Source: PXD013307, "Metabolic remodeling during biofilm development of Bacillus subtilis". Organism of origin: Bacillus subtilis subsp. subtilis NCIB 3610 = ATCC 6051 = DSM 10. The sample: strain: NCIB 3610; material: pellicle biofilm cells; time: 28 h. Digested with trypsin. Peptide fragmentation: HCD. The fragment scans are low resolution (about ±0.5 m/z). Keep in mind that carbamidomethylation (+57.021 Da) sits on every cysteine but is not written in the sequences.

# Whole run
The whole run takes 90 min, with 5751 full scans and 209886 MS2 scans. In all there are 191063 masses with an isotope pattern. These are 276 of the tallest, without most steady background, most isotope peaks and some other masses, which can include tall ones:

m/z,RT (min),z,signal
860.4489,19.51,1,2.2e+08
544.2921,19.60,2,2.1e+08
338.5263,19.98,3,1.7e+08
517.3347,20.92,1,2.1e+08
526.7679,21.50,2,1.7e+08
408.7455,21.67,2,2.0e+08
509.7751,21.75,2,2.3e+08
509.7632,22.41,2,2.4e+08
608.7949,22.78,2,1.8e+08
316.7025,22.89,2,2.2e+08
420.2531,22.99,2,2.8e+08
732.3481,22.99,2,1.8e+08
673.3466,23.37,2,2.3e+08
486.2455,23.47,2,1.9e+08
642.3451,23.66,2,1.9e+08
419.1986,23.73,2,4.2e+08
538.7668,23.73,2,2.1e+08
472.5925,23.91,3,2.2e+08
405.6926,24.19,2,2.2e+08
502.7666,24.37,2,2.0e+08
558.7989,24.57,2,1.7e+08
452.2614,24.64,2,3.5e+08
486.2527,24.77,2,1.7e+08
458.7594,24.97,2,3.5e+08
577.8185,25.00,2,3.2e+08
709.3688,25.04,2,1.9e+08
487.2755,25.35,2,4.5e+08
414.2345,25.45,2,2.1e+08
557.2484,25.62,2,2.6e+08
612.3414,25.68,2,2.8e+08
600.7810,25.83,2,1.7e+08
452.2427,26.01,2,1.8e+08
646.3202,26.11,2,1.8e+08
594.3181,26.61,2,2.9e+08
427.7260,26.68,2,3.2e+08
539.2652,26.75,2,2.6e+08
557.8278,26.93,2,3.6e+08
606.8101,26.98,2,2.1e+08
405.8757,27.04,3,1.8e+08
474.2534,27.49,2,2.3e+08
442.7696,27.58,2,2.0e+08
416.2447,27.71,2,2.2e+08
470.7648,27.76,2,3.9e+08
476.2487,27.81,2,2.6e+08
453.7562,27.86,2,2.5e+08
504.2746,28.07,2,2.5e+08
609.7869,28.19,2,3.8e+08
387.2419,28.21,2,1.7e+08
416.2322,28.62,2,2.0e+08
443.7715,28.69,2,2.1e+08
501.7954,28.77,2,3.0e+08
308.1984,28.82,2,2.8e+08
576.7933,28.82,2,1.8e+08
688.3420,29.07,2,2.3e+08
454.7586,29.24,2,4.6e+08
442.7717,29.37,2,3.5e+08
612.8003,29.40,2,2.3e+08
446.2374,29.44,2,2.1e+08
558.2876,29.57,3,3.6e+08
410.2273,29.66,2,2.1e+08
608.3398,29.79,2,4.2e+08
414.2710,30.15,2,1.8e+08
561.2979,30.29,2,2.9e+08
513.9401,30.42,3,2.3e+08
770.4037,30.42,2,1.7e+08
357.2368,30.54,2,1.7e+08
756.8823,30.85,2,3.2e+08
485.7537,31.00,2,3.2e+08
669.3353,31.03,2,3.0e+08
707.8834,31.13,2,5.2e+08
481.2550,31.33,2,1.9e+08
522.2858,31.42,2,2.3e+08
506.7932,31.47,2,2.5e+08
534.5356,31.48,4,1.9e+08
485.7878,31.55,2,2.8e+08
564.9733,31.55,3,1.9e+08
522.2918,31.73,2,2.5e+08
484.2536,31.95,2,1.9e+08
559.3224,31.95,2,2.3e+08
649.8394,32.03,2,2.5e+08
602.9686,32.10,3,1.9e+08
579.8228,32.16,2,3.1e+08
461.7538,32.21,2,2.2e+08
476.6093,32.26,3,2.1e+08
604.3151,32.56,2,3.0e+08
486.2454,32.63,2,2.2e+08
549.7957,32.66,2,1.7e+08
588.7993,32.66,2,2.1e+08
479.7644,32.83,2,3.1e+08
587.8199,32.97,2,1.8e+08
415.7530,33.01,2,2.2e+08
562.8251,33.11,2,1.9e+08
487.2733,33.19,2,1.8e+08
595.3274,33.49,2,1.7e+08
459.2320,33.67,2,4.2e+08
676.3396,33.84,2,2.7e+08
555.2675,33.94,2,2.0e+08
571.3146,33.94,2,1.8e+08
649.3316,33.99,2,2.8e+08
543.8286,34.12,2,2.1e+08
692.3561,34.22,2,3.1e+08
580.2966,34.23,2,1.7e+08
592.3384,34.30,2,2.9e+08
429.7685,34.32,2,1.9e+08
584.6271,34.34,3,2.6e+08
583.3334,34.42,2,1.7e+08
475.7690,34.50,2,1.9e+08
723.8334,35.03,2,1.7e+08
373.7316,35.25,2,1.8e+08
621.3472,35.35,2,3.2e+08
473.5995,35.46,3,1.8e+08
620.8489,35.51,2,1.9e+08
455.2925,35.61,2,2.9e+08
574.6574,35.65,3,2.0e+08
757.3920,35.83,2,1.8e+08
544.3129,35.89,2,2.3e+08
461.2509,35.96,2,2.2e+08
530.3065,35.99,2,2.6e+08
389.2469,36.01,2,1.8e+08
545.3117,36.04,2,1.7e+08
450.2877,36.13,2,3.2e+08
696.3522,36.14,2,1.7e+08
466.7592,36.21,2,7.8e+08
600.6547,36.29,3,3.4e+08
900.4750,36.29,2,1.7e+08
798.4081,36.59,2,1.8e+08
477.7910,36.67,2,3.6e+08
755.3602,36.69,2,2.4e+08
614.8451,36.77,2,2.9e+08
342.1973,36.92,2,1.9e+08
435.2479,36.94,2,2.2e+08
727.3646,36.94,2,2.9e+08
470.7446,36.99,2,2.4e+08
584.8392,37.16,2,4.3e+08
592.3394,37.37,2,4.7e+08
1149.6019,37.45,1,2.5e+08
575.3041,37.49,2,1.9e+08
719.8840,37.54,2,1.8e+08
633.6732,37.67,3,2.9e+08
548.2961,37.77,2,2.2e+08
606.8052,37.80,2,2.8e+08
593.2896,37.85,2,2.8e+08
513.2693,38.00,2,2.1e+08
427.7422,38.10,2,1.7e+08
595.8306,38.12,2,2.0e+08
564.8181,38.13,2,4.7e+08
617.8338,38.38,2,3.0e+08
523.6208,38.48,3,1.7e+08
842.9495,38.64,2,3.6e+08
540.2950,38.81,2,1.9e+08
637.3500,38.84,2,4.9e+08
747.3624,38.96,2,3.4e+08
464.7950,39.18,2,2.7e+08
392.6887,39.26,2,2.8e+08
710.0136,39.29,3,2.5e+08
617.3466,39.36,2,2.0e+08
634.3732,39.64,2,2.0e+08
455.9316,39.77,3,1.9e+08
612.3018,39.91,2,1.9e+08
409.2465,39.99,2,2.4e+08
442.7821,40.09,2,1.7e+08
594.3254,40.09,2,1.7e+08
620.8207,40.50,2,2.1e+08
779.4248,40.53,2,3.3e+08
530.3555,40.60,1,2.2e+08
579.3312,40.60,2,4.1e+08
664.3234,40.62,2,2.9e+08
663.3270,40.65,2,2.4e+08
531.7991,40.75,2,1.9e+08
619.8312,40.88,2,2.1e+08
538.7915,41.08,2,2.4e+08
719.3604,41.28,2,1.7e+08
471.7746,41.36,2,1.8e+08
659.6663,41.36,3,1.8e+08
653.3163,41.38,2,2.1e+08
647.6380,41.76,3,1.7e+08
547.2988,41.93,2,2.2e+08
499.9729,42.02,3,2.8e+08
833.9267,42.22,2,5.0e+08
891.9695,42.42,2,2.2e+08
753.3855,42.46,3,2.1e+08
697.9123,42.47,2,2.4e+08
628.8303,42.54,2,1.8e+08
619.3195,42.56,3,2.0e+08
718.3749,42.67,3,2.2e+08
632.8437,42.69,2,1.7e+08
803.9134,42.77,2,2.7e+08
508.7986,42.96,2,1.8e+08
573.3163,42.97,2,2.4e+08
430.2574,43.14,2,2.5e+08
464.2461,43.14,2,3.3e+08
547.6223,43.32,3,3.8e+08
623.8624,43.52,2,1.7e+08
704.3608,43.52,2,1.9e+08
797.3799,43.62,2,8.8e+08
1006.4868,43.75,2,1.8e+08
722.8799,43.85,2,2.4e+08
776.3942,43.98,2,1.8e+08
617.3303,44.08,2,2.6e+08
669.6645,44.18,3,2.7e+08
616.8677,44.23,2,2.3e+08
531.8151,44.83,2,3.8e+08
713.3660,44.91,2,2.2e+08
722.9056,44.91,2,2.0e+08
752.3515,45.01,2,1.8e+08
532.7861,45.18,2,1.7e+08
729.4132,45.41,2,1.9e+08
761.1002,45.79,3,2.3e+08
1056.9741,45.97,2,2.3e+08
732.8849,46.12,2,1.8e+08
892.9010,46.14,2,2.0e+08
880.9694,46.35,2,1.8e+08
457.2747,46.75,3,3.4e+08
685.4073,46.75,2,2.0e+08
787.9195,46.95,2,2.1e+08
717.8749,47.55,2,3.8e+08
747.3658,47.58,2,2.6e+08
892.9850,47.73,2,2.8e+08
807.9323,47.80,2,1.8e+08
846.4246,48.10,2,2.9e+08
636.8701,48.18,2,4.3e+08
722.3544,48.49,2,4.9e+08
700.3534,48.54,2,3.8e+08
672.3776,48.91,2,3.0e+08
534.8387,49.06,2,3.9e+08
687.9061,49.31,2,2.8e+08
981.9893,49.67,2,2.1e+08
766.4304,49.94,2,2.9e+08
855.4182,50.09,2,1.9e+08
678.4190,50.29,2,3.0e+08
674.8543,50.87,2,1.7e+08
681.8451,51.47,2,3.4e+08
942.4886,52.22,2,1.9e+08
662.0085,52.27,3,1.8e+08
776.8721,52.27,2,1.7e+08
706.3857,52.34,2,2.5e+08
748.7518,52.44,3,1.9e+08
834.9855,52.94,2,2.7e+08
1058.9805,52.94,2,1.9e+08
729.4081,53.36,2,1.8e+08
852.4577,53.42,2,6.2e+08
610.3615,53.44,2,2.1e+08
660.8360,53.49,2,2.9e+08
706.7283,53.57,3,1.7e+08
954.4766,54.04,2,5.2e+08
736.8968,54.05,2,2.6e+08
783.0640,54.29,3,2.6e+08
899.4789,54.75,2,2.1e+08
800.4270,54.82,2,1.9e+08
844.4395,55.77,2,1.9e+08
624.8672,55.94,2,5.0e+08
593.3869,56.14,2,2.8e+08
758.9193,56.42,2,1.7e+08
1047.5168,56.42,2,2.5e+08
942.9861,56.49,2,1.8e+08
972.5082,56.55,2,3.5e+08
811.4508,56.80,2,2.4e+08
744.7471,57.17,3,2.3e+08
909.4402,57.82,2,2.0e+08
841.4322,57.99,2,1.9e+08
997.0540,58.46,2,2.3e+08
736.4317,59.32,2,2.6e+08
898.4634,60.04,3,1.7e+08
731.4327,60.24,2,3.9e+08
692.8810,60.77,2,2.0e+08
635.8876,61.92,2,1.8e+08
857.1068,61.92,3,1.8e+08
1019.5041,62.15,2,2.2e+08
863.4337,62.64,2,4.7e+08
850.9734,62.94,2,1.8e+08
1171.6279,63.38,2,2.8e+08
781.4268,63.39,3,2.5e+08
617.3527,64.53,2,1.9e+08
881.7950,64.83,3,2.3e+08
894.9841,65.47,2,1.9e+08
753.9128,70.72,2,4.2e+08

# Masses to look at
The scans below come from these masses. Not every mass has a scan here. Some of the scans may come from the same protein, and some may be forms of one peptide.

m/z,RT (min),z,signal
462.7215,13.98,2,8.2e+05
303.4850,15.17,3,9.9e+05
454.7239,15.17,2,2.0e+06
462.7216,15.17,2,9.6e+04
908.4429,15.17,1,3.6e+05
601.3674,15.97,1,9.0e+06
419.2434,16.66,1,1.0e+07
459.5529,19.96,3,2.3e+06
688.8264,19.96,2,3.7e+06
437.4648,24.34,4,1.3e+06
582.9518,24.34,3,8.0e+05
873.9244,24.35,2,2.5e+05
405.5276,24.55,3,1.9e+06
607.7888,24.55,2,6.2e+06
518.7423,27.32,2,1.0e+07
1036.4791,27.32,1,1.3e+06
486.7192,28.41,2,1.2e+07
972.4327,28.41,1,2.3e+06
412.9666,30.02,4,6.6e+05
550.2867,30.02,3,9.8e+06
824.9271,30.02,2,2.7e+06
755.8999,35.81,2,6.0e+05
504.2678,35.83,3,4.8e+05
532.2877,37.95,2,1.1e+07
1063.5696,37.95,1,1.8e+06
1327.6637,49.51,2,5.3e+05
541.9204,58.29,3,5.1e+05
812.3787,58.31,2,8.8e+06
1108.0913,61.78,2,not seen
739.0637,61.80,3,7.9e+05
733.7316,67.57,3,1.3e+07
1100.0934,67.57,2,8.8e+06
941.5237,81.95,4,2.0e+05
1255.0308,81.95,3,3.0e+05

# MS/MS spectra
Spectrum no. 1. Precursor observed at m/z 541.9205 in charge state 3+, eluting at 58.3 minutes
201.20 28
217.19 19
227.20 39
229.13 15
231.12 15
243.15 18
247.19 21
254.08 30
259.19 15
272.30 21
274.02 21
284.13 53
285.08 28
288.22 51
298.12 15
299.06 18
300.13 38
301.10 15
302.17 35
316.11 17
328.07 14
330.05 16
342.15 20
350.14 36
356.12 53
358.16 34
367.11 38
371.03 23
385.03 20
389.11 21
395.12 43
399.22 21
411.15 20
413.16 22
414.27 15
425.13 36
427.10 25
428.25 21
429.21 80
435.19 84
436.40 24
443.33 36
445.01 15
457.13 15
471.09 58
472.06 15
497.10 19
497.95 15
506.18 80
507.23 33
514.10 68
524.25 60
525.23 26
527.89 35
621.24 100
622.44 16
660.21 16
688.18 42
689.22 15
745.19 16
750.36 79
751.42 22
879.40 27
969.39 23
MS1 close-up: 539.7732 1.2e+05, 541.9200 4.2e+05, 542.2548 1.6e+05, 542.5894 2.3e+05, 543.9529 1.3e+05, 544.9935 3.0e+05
Matched peaks: 621.24 y5+, 435.19 y3+, 506.18 y4+, 750.36 y6+, 288.22 y2+, 507.23 y4+ isotope, 879.40 y7+, 751.42 y6+ isotope, 622.44 y5+ isotope, 745.19 b6+
Leading candidate: GLWDSWEEDAFIR
Reliability: 99%
Protein: N-acetyl-S-(2-succino)cysteine monooxygenase (scmK, P54950)

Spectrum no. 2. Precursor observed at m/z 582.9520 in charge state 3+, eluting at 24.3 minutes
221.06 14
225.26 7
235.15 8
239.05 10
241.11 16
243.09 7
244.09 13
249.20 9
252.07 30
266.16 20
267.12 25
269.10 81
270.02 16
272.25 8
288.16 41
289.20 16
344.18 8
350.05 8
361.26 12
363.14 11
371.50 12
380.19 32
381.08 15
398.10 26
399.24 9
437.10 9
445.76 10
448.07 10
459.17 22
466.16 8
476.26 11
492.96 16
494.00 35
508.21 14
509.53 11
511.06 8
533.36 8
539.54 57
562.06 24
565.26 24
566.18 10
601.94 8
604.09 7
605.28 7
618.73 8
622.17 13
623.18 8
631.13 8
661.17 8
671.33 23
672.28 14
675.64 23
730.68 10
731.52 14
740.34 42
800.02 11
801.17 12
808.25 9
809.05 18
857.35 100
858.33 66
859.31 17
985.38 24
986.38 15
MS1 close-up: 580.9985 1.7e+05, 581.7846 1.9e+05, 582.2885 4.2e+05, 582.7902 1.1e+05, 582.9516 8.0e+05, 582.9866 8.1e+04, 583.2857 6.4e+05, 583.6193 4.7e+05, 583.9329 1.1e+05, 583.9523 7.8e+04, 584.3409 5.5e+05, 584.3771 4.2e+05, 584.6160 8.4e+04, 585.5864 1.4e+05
Matched peaks: 857.35 y7+, 269.10 b2+, 858.33 y7+ isotope, 539.54 y13+++, 740.34 y12++, 380.19 b3-H2O+, 398.10 b3+, 985.38 y8+, 562.06 y9++, 675.64 y11++, 671.33 y5+, 241.11 a2+, 986.38 y8+ isotope, 508.21 y4+, 361.26 y3+, 445.76 b7++, 399.24 b3+ isotope, 618.73 y10++, 344.18 y3-NH3+
Leading candidate: MHELNHKGEYFSVR
Reliability: 99%
Protein: N-acetyl-S-(2-succino)cysteine monooxygenase (scmK, P54950)

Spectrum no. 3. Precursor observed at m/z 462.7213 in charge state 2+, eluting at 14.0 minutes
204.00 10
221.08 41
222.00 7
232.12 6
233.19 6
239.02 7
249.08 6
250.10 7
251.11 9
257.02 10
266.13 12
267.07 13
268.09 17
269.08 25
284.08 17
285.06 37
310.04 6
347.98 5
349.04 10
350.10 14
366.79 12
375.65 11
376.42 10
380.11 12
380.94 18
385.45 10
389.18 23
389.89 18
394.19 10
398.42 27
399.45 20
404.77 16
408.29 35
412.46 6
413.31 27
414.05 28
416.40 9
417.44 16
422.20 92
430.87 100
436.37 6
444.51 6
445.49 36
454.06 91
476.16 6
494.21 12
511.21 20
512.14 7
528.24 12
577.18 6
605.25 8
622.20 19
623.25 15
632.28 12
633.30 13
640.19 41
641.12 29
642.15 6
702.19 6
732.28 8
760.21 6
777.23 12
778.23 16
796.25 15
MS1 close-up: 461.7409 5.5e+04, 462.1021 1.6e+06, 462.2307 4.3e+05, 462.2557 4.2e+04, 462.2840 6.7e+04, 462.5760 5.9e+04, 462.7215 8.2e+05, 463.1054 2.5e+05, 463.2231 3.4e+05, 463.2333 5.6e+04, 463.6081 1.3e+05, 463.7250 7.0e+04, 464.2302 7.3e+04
Matched peaks: 454.06 precursor-H2O++, 640.19 y5+, 285.06 b2+, 414.05 b3+, 389.18 y6++, 511.21 y4+, 622.20 y5-H2O+, 284.08 y2+, 778.23 b6+, 267.07 y2-NH3+ or b2-H2O+, 494.21 y4-NH3+, 777.23 y6+, 257.02 a2+, 512.14 y4+ isotope
Leading candidate: M[+15.9949]HELNHK
Reliability: 99%
Protein: N-acetyl-S-(2-succino)cysteine monooxygenase (scmK, P54950)

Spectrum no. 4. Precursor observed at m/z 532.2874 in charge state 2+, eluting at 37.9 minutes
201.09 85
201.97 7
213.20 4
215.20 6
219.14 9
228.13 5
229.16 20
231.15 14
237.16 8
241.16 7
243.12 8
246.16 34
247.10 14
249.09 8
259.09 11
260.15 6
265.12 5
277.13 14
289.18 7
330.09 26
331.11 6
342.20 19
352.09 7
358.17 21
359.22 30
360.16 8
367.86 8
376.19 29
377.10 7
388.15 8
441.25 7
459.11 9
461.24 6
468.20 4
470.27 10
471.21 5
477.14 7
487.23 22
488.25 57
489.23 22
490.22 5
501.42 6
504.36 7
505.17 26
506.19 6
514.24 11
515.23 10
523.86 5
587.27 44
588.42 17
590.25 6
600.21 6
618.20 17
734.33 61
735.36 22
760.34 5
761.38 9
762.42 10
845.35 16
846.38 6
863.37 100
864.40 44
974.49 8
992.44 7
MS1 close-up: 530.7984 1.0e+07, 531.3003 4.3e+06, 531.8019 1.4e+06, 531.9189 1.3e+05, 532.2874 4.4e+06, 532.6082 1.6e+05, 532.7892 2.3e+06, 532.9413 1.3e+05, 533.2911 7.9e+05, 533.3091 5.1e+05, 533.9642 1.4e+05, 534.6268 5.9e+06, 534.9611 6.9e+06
Matched peaks: 863.37 y7+, 201.09 b2+, 734.33 y6+, 488.25 y4+, 864.40 y7+ isotope, 587.27 y5+, 246.16 y2+, 359.22 y3+, 330.09 b3+, 489.23 y4+ isotope, 735.36 y6+ isotope, 229.16 y2-NH3+, 342.20 y3-NH3+, 588.42 y5+ isotope, 470.27 y4-H2O+, 459.11 b4-H2O+, 367.86 y6++, 974.49 y8-H2O+, 360.16 y3+ isotope, 992.44 y8+, 477.14 b4+, 228.13 y2-H2O+
Leading candidate: AEEFVEIVK
Reliability: 99%
Protein: N-acetyl-S-(2-succino)cysteine monooxygenase (scmK, P54950)

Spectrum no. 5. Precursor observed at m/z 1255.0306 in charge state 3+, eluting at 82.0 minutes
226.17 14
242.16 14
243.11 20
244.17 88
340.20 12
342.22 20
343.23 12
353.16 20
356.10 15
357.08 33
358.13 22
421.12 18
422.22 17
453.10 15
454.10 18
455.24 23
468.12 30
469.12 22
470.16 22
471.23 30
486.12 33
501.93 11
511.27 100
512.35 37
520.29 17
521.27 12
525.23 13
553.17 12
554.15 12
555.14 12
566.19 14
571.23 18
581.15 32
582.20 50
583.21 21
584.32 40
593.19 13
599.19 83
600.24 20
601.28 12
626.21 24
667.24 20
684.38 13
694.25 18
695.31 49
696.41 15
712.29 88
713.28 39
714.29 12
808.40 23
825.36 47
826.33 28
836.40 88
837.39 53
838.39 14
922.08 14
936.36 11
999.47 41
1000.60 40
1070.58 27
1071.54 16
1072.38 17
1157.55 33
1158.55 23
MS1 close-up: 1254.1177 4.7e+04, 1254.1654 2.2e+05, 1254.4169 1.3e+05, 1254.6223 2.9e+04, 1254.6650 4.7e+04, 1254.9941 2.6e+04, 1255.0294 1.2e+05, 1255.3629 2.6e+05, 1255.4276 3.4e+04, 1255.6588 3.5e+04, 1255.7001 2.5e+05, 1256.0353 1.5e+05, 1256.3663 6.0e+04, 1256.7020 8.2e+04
Matched peaks: 511.27 y5+, 836.40 y8+, 712.29 b6+, 244.17 y2+, 599.19 b5+, 837.39 y8+ isotope, 582.20 b5-NH3+, 695.31 b6-NH3+, 825.36 b7+, 999.47 y9+, 713.28 b6+ isotope, 512.35 y5+ isotope, 486.12 b4+, 357.08 y3+, 1157.55 y11+, 468.12 b4-H2O+, 826.33 b7+ isotope, 1070.58 y10+, 626.21 y6+, 1158.55 y11+ isotope, 808.40 b7-NH3+, 583.21 b5-NH3+ isotope, 353.16 b3-H2O+, 243.11 b2+, 600.24 b5+ isotope, 454.10 y4+, 571.23 a5+, 694.25 b6-H2O+, 1071.54 y10+ isotope, 696.41 b6-NH3+ isotope
Leading candidate: ELQDLIIPSVGLQILQNYLGGIDLSAYPLDGPLPK
Reliability: 90%
Protein: N-acetyl-S-(2-succino)cysteine monooxygenase (scmK, P54950)

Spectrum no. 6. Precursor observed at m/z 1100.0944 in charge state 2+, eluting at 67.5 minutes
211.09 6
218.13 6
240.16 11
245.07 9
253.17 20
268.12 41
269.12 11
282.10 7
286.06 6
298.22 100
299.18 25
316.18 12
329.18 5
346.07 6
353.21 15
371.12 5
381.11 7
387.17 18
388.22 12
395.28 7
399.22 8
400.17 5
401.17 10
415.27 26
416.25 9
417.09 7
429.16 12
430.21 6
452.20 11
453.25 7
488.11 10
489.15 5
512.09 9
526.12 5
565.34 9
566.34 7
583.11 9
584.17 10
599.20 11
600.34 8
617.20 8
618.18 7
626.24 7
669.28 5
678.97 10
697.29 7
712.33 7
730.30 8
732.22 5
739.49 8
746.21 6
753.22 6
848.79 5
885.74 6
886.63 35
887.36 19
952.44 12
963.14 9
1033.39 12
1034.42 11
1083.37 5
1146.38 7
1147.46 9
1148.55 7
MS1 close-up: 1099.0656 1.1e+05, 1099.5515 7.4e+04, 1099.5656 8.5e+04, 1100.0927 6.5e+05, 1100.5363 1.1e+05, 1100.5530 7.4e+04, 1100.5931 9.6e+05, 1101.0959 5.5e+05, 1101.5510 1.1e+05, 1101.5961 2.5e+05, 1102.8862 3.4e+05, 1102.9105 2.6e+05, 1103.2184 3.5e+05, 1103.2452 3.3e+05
Matched peaks: 298.22 b3+, 1033.39 y10+, 429.16 b4+, 599.20 y6-H2O+, 401.17 a4+, 678.97 y13++, 488.11 y5+, 565.34 b6-H2O+, 583.11 b6+, 399.22 y4-H2O+, 617.20 y6+, 1146.38 y11+, 218.13 y2+, 346.07 y3+, 746.21 y7+, 526.12 b5+, 329.18 y3-NH3+
Leading candidate: IAIMPGIFPIIADTEEAAQAK
Reliability: 98%
Protein: N-acetyl-S-(2-succino)cysteine monooxygenase (scmK, P54950)

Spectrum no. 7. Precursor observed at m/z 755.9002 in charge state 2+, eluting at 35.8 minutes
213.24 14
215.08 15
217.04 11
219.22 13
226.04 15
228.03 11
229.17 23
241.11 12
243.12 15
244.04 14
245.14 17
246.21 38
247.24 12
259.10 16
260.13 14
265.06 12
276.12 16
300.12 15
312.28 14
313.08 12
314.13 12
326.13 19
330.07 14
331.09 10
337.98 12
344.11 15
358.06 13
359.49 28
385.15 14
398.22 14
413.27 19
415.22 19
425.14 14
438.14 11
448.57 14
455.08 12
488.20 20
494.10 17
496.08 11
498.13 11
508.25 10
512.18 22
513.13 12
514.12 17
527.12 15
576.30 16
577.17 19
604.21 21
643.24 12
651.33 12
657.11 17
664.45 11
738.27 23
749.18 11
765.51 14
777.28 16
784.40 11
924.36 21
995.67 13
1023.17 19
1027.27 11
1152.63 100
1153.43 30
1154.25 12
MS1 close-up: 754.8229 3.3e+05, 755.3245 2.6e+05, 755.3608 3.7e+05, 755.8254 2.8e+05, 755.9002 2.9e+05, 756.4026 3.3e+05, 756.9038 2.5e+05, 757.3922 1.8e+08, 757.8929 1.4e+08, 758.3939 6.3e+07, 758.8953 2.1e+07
Compared with scan 4, this peptide measures about 447.23 Da heavier. Recurring here: that scan's y2+ and y4+. Moved by the same mass: that scan's b3+ to 777.28 (b6+ here), b4+ to 924.36 (b7+ here).
Matched peaks: 1152.63 b9+, 246.21 y2+, 1153.43 b9+ isotope, 924.36 b7+, 488.20 y4+, 777.28 b6+, 228.03 y2-H2O+
Leading candidate: YQRAEEFVEIVK
Reliability: 95%
Protein: N-acetyl-S-(2-succino)cysteine monooxygenase (scmK, P54950)

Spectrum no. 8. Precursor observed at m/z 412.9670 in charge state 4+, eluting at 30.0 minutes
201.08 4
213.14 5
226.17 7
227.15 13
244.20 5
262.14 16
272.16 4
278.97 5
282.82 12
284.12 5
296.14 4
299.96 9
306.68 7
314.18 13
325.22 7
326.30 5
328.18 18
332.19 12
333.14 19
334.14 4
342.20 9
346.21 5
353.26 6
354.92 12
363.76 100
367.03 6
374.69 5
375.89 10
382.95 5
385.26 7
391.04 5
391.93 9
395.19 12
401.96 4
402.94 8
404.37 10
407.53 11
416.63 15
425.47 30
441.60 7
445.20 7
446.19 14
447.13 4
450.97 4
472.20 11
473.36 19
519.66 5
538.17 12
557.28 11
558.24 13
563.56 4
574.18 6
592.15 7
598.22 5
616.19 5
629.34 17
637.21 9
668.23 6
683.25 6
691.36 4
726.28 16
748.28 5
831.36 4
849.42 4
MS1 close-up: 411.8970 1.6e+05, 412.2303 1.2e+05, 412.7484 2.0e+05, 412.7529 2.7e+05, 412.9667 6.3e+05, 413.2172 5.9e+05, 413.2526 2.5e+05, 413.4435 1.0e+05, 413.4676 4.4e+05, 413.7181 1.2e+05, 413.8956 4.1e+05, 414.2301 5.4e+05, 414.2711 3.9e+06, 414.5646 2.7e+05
Matched peaks: 425.47 b8++, 333.14 y3+, 262.14 y2+, 446.19 y4+, 314.18 b3-H2O+, 538.17 b10++, 332.19 b3+, 557.28 y5-NH3+, 391.93 y7-H2O++, 445.20 b4+, 592.15 b5+, 374.69 b7++, 748.28 b7+, 849.42 b8+, 691.36 b6+, 447.13 y4+ isotope
Leading candidate: GHHIFVGTPEQLADK
Reliability: 99%
Protein: N-acetyl-S-(2-succino)cysteine monooxygenase (scmK, P54950)

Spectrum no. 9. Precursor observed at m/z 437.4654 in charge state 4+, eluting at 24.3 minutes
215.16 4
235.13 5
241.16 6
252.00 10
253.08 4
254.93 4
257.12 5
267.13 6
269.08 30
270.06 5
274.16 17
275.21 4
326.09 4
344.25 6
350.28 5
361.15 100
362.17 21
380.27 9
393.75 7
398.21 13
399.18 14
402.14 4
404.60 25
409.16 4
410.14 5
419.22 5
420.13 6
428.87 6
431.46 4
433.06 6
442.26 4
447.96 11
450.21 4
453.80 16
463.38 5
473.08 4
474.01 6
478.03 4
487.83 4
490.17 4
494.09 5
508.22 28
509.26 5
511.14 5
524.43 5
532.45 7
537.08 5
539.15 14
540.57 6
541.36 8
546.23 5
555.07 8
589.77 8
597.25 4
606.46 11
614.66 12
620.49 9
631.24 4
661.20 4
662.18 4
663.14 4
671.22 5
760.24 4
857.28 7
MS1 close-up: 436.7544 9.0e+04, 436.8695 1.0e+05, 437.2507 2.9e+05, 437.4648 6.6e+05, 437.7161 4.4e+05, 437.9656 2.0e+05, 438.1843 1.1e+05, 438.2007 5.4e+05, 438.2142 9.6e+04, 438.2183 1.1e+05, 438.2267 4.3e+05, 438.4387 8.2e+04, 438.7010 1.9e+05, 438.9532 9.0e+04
Same neutral mass as scan 2, in a different charge state and at about the same time. Shared peaks include scan 2's b2+, b3+, y3+, y4+, y5+ and y7+.
Matched peaks: 361.15 y3+, 269.08 b2+, 508.22 y4+, 362.17 y3+ isotope, 274.16 y2+, 539.15 b9++ or y13+++, 398.21 b3+, 620.49 b10++, 857.28 y7+, 241.16 a2+, 257.12 y2-NH3+, 509.26 y4+ isotope, 511.14 b4+, 671.22 y5+
Leading candidate: MHELNHKGEYFSVR
Reliability: 99%
Protein: N-acetyl-S-(2-succino)cysteine monooxygenase (scmK, P54950)

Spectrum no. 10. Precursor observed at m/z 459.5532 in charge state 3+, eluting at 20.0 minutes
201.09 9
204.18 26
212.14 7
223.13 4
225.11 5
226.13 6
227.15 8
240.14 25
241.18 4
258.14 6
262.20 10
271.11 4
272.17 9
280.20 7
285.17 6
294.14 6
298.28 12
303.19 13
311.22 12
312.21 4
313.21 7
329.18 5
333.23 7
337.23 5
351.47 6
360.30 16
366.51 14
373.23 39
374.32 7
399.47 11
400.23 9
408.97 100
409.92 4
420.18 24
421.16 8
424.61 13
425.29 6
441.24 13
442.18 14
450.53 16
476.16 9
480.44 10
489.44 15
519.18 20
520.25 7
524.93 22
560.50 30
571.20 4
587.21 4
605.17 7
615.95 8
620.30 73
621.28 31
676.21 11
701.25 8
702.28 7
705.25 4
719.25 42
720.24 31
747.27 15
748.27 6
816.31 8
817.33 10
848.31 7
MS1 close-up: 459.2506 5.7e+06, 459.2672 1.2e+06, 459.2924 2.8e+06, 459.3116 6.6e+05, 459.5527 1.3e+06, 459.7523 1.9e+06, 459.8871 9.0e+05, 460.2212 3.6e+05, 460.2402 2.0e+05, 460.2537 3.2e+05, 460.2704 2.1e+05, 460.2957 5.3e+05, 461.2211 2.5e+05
Matched peaks: 373.23 y3+, 560.50 y10++, 240.14 b2-H2O+, 524.93 y9++, 489.44 y8++, 424.61 y7++, 311.22 b3-H2O+, 676.21 b6+, 701.25 y6+, 615.95 b11++, 374.32 y3+ isotope, 848.31 y7+, 351.47 y6++, 329.18 b3+
Leading candidate: EQAAEFGRDPEK
Reliability: 99%
Protein: N-acetyl-S-(2-succino)cysteine monooxygenase (scmK, P54950)

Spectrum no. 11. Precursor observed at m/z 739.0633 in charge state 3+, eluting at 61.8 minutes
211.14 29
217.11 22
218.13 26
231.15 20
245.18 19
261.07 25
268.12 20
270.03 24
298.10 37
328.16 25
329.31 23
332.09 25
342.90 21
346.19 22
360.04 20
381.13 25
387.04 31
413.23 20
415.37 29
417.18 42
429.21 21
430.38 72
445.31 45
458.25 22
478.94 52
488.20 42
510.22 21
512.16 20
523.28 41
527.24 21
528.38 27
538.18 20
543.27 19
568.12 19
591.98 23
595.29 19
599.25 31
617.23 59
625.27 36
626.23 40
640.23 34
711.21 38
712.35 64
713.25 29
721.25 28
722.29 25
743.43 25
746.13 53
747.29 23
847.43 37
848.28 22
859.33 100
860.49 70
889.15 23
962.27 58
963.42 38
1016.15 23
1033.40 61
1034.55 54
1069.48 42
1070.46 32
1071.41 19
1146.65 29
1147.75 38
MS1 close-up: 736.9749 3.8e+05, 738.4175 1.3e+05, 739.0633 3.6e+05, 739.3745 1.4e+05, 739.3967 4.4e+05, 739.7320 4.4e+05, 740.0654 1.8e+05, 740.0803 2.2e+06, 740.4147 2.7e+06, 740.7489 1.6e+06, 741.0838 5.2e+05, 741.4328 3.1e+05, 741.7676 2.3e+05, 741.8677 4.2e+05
Compared with scan 6, this peptide measures about 15.99 Da heavier. Shared peaks include that scan's b3+, y2+, y3+, y5+, y6+ and y10+. Shifted by that mass: that scan's b4+ to 445.31, b6+ to 599.25.
Matched peaks: 859.33 b8+, 860.49 b8+ isotope, 712.35 b7+, 1033.40 y10+, 617.23 y6+, 962.27 y9+, 445.31 b4+, 417.18 y4+, 488.20 y5+, 1069.48 b10+, 963.42 y9+ isotope, 298.10 b3+, 847.43 y8+, 1070.46 b10+ isotope, 599.25 b6+, 713.25 b7+ isotope, 218.13 y2+, 743.43 y14-H2O++, 328.16 y3-H2O+, 591.98 b11++, 1016.15 y19++, 848.28 y8+ isotope, 346.19 y3+
Leading candidate: IAIM[+15.9949]PGIFPIIADTEEAAQAK
Reliability: 99%
Protein: N-acetyl-S-(2-succino)cysteine monooxygenase (scmK, P54950)

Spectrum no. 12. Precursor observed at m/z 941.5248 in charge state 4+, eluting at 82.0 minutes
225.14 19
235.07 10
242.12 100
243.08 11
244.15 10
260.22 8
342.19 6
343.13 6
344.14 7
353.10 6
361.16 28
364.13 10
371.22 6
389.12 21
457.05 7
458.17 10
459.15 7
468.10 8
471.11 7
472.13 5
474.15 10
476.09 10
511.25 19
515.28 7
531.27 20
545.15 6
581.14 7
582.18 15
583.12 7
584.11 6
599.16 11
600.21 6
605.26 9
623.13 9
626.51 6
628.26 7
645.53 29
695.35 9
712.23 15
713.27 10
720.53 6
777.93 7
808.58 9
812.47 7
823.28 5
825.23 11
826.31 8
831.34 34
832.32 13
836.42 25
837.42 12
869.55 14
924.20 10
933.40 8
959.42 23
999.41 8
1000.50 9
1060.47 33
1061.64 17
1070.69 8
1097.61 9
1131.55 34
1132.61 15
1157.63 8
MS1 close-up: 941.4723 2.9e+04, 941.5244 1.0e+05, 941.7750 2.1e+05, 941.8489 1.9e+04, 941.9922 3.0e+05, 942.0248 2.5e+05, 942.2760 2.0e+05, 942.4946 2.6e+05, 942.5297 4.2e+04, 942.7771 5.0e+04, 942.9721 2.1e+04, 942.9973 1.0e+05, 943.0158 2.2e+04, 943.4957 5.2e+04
Same neutral mass as scan 5, at another charge and at about the same time. Recurring here: scan 5's b5+, b6+, b7+, y5+, y8+, y9+ and y11+.
Matched peaks: 836.42 y8+, 511.25 y5+, 582.18 b5-NH3+, 712.23 b6+, 837.42 y8+ isotope, 599.16 b5+, 825.23 b7+, 458.17 a4+, 999.41 y9+, 1157.63 y11+, 468.10 b4-H2O+, 581.14 b5-H2O+, 583.12 b5-NH3+ isotope, 600.21 b5+ isotope, 353.10 b3-H2O+, 371.22 b3+
Leading candidate: ELQDLIIPSVGLQILQNYLGGIDLSAYPLDGPLPK
Reliability: 90%
Protein: N-acetyl-S-(2-succino)cysteine monooxygenase (scmK, P54950)

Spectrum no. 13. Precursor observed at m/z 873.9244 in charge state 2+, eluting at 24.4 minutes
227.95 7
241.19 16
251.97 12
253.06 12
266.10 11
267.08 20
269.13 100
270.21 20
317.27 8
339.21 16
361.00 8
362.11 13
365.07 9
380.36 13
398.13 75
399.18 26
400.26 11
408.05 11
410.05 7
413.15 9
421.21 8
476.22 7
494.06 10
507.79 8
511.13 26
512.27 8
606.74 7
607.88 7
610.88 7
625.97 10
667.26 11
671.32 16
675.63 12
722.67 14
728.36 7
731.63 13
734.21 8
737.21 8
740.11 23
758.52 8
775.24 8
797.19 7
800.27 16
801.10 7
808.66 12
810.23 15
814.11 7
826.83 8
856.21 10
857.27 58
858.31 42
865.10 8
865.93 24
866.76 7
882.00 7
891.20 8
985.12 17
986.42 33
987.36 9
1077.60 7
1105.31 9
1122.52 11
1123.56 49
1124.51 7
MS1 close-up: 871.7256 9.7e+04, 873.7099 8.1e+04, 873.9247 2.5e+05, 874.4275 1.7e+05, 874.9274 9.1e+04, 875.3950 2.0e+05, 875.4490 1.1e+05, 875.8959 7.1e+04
The same neutral mass as scan 2, in a different charge state and at about the same time. Recurring here: scan 2's b2+, b3+, y3+, y5+, y7+ and y12++.
Matched peaks: 269.13 b2+, 398.13 b3+, 857.27 y7+, 399.18 b3+ isotope, 511.13 b4+, 740.11 y12++, 800.27 y6+, 671.32 y5+, 241.19 a2+, 808.66 y13++, 1122.52 y9+, 734.21 a6+, 361.00 y3+, 512.27 b4+ isotope, 801.10 y6+ isotope
Leading candidate: MHELNHKGEYFSVR
Reliability: 99%
Protein: N-acetyl-S-(2-succino)cysteine monooxygenase (scmK, P54950)

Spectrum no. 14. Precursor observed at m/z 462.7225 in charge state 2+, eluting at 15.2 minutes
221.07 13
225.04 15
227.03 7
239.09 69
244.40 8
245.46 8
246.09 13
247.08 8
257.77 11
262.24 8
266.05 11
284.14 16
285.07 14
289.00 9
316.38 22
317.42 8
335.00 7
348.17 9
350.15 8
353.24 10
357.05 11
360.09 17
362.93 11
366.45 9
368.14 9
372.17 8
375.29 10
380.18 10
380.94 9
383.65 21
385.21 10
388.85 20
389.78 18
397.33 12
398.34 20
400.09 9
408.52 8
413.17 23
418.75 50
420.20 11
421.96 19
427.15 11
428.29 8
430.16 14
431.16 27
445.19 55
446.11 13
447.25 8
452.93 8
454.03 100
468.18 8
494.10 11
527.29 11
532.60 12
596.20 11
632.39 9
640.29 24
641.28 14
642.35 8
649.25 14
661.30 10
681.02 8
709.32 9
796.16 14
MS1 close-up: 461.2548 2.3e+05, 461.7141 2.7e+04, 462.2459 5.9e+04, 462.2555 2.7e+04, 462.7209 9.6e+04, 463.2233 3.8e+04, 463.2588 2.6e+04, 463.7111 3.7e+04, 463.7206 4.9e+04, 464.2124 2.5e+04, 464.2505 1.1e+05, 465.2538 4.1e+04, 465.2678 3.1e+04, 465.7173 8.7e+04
Same precursor as scan 3. Recurring here: that scan's b2+, y2+ and y5+.
Matched peaks: 454.03 precursor-H2O++, 640.29 y5+, 398.34 y3+, 284.14 y2+, 285.07 b2+, 527.29 b4+
Leading candidate: M[+15.9949]HELNHK
Reliability: 99%
Protein: N-acetyl-S-(2-succino)cysteine monooxygenase (scmK, P54950)

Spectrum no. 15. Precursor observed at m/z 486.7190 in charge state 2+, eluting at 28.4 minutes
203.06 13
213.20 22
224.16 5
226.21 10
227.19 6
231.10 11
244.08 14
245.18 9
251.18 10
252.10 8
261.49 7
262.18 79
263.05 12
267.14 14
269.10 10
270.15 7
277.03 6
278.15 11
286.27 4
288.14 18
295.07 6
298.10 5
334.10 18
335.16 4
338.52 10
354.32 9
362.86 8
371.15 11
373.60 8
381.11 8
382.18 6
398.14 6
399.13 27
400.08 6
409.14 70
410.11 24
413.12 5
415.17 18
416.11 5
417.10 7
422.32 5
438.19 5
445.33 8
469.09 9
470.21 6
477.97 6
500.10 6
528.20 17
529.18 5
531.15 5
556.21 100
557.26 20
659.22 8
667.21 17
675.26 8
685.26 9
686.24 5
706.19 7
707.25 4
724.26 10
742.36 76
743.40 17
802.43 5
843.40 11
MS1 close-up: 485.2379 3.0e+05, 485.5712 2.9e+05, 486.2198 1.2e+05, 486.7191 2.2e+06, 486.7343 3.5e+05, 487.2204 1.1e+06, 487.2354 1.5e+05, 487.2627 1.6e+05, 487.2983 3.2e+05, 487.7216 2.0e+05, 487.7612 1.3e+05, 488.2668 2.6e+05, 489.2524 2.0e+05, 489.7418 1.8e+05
Matched peaks: 556.21 y4+, 262.18 y2+, 742.36 y6+, 409.14 y3+, 399.13 b4-H2O+, 410.11 y3+ isotope, 213.20 b2-H2O+, 557.26 y4+ isotope, 288.14 b3+, 743.40 y6+ isotope, 203.06 a2+, 843.40 y7+, 231.10 b2+, 685.26 y5+, 417.10 b4+, 400.08 b4-H2O+ isotope, 686.24 y5+ isotope, 422.32 y7++
Leading candidate: ETGEFFDK
Reliability: 99%
Protein: N-acetyl-S-(2-succino)cysteine monooxygenase (scmK, P54950)

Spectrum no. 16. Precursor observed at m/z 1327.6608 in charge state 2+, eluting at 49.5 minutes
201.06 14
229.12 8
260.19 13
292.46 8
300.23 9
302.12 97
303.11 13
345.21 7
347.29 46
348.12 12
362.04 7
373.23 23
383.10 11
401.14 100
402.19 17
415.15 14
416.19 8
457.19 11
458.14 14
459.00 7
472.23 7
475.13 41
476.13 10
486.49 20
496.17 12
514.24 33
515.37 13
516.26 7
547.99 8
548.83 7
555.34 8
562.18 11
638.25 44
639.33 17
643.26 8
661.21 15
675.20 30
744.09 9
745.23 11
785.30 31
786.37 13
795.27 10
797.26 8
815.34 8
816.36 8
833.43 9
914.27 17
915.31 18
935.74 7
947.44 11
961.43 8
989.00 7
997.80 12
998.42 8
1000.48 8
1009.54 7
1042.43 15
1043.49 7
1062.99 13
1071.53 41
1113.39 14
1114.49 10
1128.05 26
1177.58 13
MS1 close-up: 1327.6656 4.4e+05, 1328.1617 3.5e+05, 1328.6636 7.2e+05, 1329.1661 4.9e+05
Matched peaks: 401.14 b4+, 302.12 b3+, 347.29 y3+, 638.25 y5+, 475.13 y4+, 514.24 b5+, 785.30 y6+, 373.23 a4+, 639.33 y5+ isotope, 914.27 y7+, 402.19 b4+ isotope, 1042.43 y8+, 661.21 b6+, 1113.39 y9+, 458.14 y4-NH3+, 515.37 b5+ isotope, 260.19 y2+, 786.37 y6+ isotope, 496.17 b5-H2O+, 457.19 y4-H2O+, 383.10 b4-H2O+, 1114.49 y9+ isotope, 476.13 y4+ isotope, 833.43 b8+, 643.26 b6-H2O+, 815.34 b8-H2O+, 961.43 b9+, 1043.49 y8+ isotope
Leading candidate: TAEVIFTAQNHLESAQEFYQSIK
Reliability: 99%
Protein: N-acetyl-S-(2-succino)cysteine monooxygenase (scmK, P54950)

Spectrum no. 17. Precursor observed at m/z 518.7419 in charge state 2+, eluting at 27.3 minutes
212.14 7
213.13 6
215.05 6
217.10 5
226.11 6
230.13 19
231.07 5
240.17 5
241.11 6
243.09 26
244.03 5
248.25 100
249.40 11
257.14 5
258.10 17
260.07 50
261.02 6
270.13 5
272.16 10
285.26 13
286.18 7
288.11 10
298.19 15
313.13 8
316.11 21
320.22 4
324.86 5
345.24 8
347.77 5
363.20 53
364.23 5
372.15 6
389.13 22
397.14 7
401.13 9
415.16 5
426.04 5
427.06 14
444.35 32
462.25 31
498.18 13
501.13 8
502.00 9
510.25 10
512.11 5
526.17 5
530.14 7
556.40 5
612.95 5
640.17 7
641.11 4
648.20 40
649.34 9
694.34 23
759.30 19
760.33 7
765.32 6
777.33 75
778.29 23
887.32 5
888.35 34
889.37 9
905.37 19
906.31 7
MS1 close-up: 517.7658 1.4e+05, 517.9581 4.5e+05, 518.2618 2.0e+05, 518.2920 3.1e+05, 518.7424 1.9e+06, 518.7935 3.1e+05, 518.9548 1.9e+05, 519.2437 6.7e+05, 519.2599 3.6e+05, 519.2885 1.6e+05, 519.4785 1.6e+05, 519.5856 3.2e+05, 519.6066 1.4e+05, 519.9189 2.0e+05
Matched peaks: 248.25 y2+, 777.33 y6+, 363.20 y3+, 260.07 b2+, 648.20 y5+, 888.35 y7-NH3+, 462.25 y4+, 243.09 b2-NH3+, 778.29 y6+ isotope, 389.13 b3+, 230.13 y2-H2O+, 759.30 y6-H2O+, 905.37 y7+, 649.34 y5+ isotope, 889.37 y7-NH3+ isotope, 345.24 y3-H2O+, 906.31 y7+ isotope, 372.15 b3-NH3+, 364.23 y3+ isotope, 887.32 y7-H2O+
Leading candidate: MQEWVDTK
Reliability: 99%
Protein: N-acetyl-S-(2-succino)cysteine monooxygenase (scmK, P54950)

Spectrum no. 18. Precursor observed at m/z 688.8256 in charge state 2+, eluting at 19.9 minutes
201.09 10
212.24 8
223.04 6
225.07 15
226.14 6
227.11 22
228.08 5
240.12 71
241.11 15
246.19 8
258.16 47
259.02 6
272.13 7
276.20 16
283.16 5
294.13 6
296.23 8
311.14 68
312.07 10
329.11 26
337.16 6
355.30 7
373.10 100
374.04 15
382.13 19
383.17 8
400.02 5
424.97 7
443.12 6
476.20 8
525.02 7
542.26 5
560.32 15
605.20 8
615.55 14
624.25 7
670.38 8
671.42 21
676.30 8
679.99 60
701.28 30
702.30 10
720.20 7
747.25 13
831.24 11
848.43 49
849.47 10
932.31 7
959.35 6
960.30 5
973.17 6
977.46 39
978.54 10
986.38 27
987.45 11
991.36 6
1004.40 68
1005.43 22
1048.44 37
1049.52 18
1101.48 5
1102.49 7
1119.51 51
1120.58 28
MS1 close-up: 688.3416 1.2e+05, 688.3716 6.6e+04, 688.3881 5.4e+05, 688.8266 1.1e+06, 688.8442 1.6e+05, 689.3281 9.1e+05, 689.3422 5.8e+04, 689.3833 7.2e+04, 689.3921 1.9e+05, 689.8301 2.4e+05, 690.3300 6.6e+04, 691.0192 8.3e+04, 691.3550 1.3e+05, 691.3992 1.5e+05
The same neutral mass as scan 10, at another charge and at about the same time. The peaks in common include that scan's b3+, b6+, y3+, y6+, y7+ and y10++.
Matched peaks: 373.10 y3+, 240.12 b2-H2O+, 311.14 b3-H2O+, 1004.40 b9+, 679.99 precursor-H2O++, 1119.51 y10+, 848.43 y7+, 258.16 b2+, 977.46 y8+, 1048.44 y9+, 701.28 y6+, 1120.58 y10+ isotope, 986.38 b9-H2O+, 329.11 b3+, 1005.43 b9+ isotope, 382.13 b4-H2O+, 1049.52 y9+ isotope, 276.20 y2+, 560.32 y10++, 374.04 y3+ isotope, 987.45 b9-H2O+ isotope, 702.30 y6+ isotope, 978.54 y8+ isotope, 849.47 y7+ isotope, 676.30 b6+, 624.25 y11++, 1102.49 y10-NH3+, 959.35 y8-H2O+, 400.02 b4+
Leading candidate: EQAAEFGRDPEK
Reliability: 99%
Protein: N-acetyl-S-(2-succino)cysteine monooxygenase (scmK, P54950)

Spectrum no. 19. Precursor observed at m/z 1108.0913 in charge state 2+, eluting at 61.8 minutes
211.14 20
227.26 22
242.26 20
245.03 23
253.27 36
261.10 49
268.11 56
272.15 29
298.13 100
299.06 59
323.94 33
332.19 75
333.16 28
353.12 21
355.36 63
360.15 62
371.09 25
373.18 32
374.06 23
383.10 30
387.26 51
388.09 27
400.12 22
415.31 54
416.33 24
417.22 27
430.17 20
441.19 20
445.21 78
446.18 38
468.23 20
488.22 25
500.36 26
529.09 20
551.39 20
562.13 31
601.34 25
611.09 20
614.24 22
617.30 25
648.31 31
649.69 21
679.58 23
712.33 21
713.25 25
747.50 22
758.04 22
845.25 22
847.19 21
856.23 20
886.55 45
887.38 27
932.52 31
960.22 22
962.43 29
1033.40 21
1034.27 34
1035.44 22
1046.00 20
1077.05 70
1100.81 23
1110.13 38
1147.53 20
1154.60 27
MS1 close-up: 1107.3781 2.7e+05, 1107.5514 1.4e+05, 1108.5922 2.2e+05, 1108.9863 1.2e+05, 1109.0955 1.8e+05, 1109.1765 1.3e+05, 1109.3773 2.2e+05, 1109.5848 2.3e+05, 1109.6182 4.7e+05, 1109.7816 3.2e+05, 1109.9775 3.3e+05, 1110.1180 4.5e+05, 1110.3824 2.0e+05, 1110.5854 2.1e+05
Same neutral mass as scan 11, in a different charge state and at about the same time. The peaks in common include that scan's b4+, b7+, y4+, y5+, y6+, y8+, y9+ and y10+.
Matched peaks: 298.13 b3+, 445.21 b4+, 962.43 y9+, 417.22 y4+, 488.22 y5+, 617.30 y6+, 400.12 y4-NH3+, 712.33 b7+, 847.19 y8+, 1033.40 y10+
Leading candidate: IAIM[+15.9949]PGIFPIIADTEEAAQAK
Reliability: 90%
Protein: N-acetyl-S-(2-succino)cysteine monooxygenase (scmK, P54950)

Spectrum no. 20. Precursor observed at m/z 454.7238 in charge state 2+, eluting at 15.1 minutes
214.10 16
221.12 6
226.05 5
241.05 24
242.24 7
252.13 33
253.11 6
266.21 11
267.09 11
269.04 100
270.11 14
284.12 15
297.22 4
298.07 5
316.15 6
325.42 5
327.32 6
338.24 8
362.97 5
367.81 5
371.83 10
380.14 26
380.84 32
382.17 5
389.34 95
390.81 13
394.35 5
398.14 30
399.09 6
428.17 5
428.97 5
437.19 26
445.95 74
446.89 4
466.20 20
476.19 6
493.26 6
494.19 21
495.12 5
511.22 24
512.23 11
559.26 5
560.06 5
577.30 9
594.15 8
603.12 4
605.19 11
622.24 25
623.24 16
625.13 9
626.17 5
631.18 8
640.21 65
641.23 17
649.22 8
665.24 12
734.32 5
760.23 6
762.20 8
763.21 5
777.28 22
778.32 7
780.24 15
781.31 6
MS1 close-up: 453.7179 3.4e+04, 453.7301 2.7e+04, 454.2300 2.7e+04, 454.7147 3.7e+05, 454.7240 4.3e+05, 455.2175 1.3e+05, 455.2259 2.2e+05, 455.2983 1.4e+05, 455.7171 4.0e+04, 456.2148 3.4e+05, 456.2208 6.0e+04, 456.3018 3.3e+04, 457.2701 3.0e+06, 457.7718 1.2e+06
Against scan 3, the neutral mass is about 16.00 Da lighter. Shared peaks include that scan's y2+, y4+, y5+, y6+ and y6++. Moved by the same mass: that scan's b2+ to 269.04, b6+ to 762.20.
Matched peaks: 269.04 b2+, 389.34 y6++, 445.95 precursor-H2O++, 640.21 y5+, 398.14 b3+ or y3+, 380.14 y3-H2O+ or b3-H2O+, 622.24 y5-H2O+, 241.05 a2+, 511.22 y4+, 777.28 y6+, 641.23 y5+ isotope, 284.12 y2+, 267.09 y2-NH3+, 625.13 b5+, 762.20 b6+, 778.32 y6+ isotope, 734.32 a6+, 626.17 b5+ isotope
Leading candidate: MHELNHK
Reliability: 99%
Protein: N-acetyl-S-(2-succino)cysteine monooxygenase (scmK, P54950)

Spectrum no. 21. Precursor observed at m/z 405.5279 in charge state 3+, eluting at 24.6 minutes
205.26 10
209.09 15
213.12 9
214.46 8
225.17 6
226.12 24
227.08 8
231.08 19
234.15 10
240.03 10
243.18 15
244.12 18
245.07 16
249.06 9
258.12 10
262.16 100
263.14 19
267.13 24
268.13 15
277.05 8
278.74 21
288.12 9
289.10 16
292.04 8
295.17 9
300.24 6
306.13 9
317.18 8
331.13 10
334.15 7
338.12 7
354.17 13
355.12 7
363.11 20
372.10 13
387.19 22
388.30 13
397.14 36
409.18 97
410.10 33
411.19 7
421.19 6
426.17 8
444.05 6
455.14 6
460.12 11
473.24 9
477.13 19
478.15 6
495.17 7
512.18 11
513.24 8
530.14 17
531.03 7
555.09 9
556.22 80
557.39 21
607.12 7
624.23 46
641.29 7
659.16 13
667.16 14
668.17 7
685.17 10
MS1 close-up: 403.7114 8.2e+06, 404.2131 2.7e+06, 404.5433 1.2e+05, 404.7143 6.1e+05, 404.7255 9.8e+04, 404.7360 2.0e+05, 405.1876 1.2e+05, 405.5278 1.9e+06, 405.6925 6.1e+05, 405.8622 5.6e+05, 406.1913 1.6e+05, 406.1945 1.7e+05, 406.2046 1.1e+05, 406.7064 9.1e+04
Against scan 15, the neutral mass is about 242.14 Da heavier. The peaks in common include scan 15's y2+, y3+, y4+ and y5+. Shifted by that mass: that scan's b2+ to 473.24 (b4+ here), b3+ to 530.14 (b5+ here), b4+ to 659.16 (b6+ here).
Matched peaks: 262.16 y2+, 409.18 y3+, 556.22 y4+, 410.10 y3+ isotope, 226.12 b2-NH3+, 557.39 y4+ isotope, 477.13 b8++, 244.12 y2-H2O+, 530.14 b5+, 243.18 b2+, 354.17 b3-H2O+, 659.16 b6+, 372.10 b3+ or y6++, 685.17 y5+, 473.24 b4+, 531.03 b5+ isotope, 641.29 b6-H2O+, 455.14 b4-H2O+, 225.17 b2-H2O+
Leading candidate: NKETGEFFDK
Reliability: 99%
Protein: N-acetyl-S-(2-succino)cysteine monooxygenase (scmK, P54950)

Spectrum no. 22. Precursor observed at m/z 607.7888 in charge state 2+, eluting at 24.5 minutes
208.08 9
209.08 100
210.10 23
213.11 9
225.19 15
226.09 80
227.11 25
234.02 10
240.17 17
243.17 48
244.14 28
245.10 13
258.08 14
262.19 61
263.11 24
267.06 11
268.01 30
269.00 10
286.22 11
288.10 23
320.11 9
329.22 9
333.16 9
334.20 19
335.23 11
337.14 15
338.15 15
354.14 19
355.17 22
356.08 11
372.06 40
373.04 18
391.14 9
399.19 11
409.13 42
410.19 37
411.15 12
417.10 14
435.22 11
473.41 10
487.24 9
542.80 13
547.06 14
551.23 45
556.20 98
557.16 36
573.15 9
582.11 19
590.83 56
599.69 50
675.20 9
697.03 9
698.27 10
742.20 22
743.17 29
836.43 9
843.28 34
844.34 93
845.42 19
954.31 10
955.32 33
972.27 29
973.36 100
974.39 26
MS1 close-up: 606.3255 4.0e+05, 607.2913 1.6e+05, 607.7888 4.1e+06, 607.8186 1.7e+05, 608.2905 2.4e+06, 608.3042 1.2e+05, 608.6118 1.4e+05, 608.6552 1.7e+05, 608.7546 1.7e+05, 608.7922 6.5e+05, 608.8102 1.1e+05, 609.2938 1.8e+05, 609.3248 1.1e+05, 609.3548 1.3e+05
Same neutral mass as scan 21, in a different charge state and at about the same time. Shared peaks include scan 21's b2+, y2+, y3+ and y4+.
Matched peaks: 556.20 y4+, 226.09 b2-NH3+, 262.19 y2+, 243.17 b2+, 551.23 y9++, 409.13 y3+, 372.06 b3+, 557.16 y4+ isotope, 843.28 y7+, 972.27 y8+, 742.20 y6+, 355.17 b3-NH3+, 354.14 b3-H2O+, 225.19 b2-H2O+, 954.31 y8-H2O+, 391.14 y3-H2O+
Leading candidate: NKETGEFFDK
Reliability: 99%
Protein: N-acetyl-S-(2-succino)cysteine monooxygenase (scmK, P54950)

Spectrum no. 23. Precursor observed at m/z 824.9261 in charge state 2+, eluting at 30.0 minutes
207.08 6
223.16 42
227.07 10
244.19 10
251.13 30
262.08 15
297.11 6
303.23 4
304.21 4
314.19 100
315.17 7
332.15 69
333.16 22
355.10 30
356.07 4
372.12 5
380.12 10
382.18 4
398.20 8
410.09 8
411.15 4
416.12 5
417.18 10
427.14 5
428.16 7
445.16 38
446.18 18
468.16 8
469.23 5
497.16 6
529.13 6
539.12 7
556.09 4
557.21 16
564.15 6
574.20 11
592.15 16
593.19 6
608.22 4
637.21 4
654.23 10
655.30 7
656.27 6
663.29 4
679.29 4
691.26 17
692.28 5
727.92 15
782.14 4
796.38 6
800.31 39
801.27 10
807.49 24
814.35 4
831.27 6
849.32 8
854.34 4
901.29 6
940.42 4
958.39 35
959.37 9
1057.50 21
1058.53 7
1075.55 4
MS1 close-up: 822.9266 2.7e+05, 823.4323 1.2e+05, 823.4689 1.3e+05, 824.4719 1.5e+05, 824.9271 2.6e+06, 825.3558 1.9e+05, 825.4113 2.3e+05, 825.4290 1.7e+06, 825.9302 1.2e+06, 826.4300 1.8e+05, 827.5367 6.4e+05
The same neutral mass as scan 8, at another charge and at about the same time. The peaks in common include scan 8's b3+, b4+, b5+, b6+, b8+, y2+ and y4+.
Matched peaks: 314.19 b3-H2O+, 332.15 b3+, 800.31 y7+, 445.16 b4+, 958.39 y9+, 1057.50 y10+, 446.18 y4+, 691.26 b6+, 592.15 b5+, 557.21 y5-NH3+, 262.08 y2+, 727.92 y13++, 574.20 b5-H2O+ or y5+, 801.27 y7+ isotope, 417.18 a4+, 959.37 y9+ isotope, 849.32 b8+, 1058.53 y10+ isotope, 831.27 b8-H2O+, 564.15 a5+, 593.19 b5+ isotope, 796.38 y14++, 427.14 b4-H2O+, 692.28 b6+ isotope, 663.29 a6+, 304.21 a3+, 940.42 y9-H2O+, 1075.55 b10+
Leading candidate: GHHIFVGTPEQLADK
Reliability: 99%
Protein: N-acetyl-S-(2-succino)cysteine monooxygenase (scmK, P54950)

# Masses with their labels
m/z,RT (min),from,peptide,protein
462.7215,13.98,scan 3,M[+15.9949]HELNHK,scmK
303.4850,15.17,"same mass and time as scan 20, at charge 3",MHELNHK,scmK
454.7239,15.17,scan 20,MHELNHK,scmK
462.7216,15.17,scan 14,M[+15.9949]HELNHK,scmK
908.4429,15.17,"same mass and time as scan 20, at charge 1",MHELNHK,scmK
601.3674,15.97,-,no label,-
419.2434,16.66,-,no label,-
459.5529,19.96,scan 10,EQAAEFGRDPEK,scmK
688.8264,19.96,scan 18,EQAAEFGRDPEK,scmK
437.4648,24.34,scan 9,MHELNHKGEYFSVR,scmK
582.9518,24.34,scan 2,MHELNHKGEYFSVR,scmK
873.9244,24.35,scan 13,MHELNHKGEYFSVR,scmK
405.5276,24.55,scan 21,NKETGEFFDK,scmK
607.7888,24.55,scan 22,NKETGEFFDK,scmK
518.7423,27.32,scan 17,MQEWVDTK,scmK
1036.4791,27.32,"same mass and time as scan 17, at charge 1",MQEWVDTK,scmK
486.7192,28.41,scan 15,ETGEFFDK,scmK
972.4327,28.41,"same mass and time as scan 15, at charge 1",ETGEFFDK,scmK
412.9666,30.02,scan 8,GHHIFVGTPEQLADK,scmK
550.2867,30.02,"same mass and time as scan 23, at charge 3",GHHIFVGTPEQLADK,scmK
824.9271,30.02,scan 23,GHHIFVGTPEQLADK,scmK
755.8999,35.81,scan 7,YQRAEEFVEIVK,scmK
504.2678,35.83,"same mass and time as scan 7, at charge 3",YQRAEEFVEIVK,scmK
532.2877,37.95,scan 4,AEEFVEIVK,scmK
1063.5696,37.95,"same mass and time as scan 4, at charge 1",AEEFVEIVK,scmK
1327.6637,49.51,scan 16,TAEVIFTAQNHLESAQEFYQSIK,scmK
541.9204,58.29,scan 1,GLWDSWEEDAFIR,scmK
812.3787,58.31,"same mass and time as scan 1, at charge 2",GLWDSWEEDAFIR,scmK
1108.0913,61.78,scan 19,IAIM[+15.9949]PGIFPIIADTEEAAQAK,scmK
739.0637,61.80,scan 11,IAIM[+15.9949]PGIFPIIADTEEAAQAK,scmK
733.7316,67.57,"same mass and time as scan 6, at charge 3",IAIMPGIFPIIADTEEAAQAK,scmK
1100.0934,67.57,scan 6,IAIMPGIFPIIADTEEAAQAK,scmK
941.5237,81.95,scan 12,ELQDLIIPSVGLQILQNYLGGIDLSAYPLDGPLPK,scmK
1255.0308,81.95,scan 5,ELQDLIIPSVGLQILQNYLGGIDLSAYPLDGPLPK,scmK

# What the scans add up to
- Scans 1, 2, 3, 4, 5, 6, 7, 8, 9, 10, 11, 12, 13, 14, 15, 16, 17, 18, 19, 20, 21, 22 and 23: 13 peptides of N-acetyl-S-(2-succino)cysteine monooxygenase (scmK, P54950). These scans cover residues 150-184, 187-200, 231-286, 289-323 and 362-384 of its 441 residues.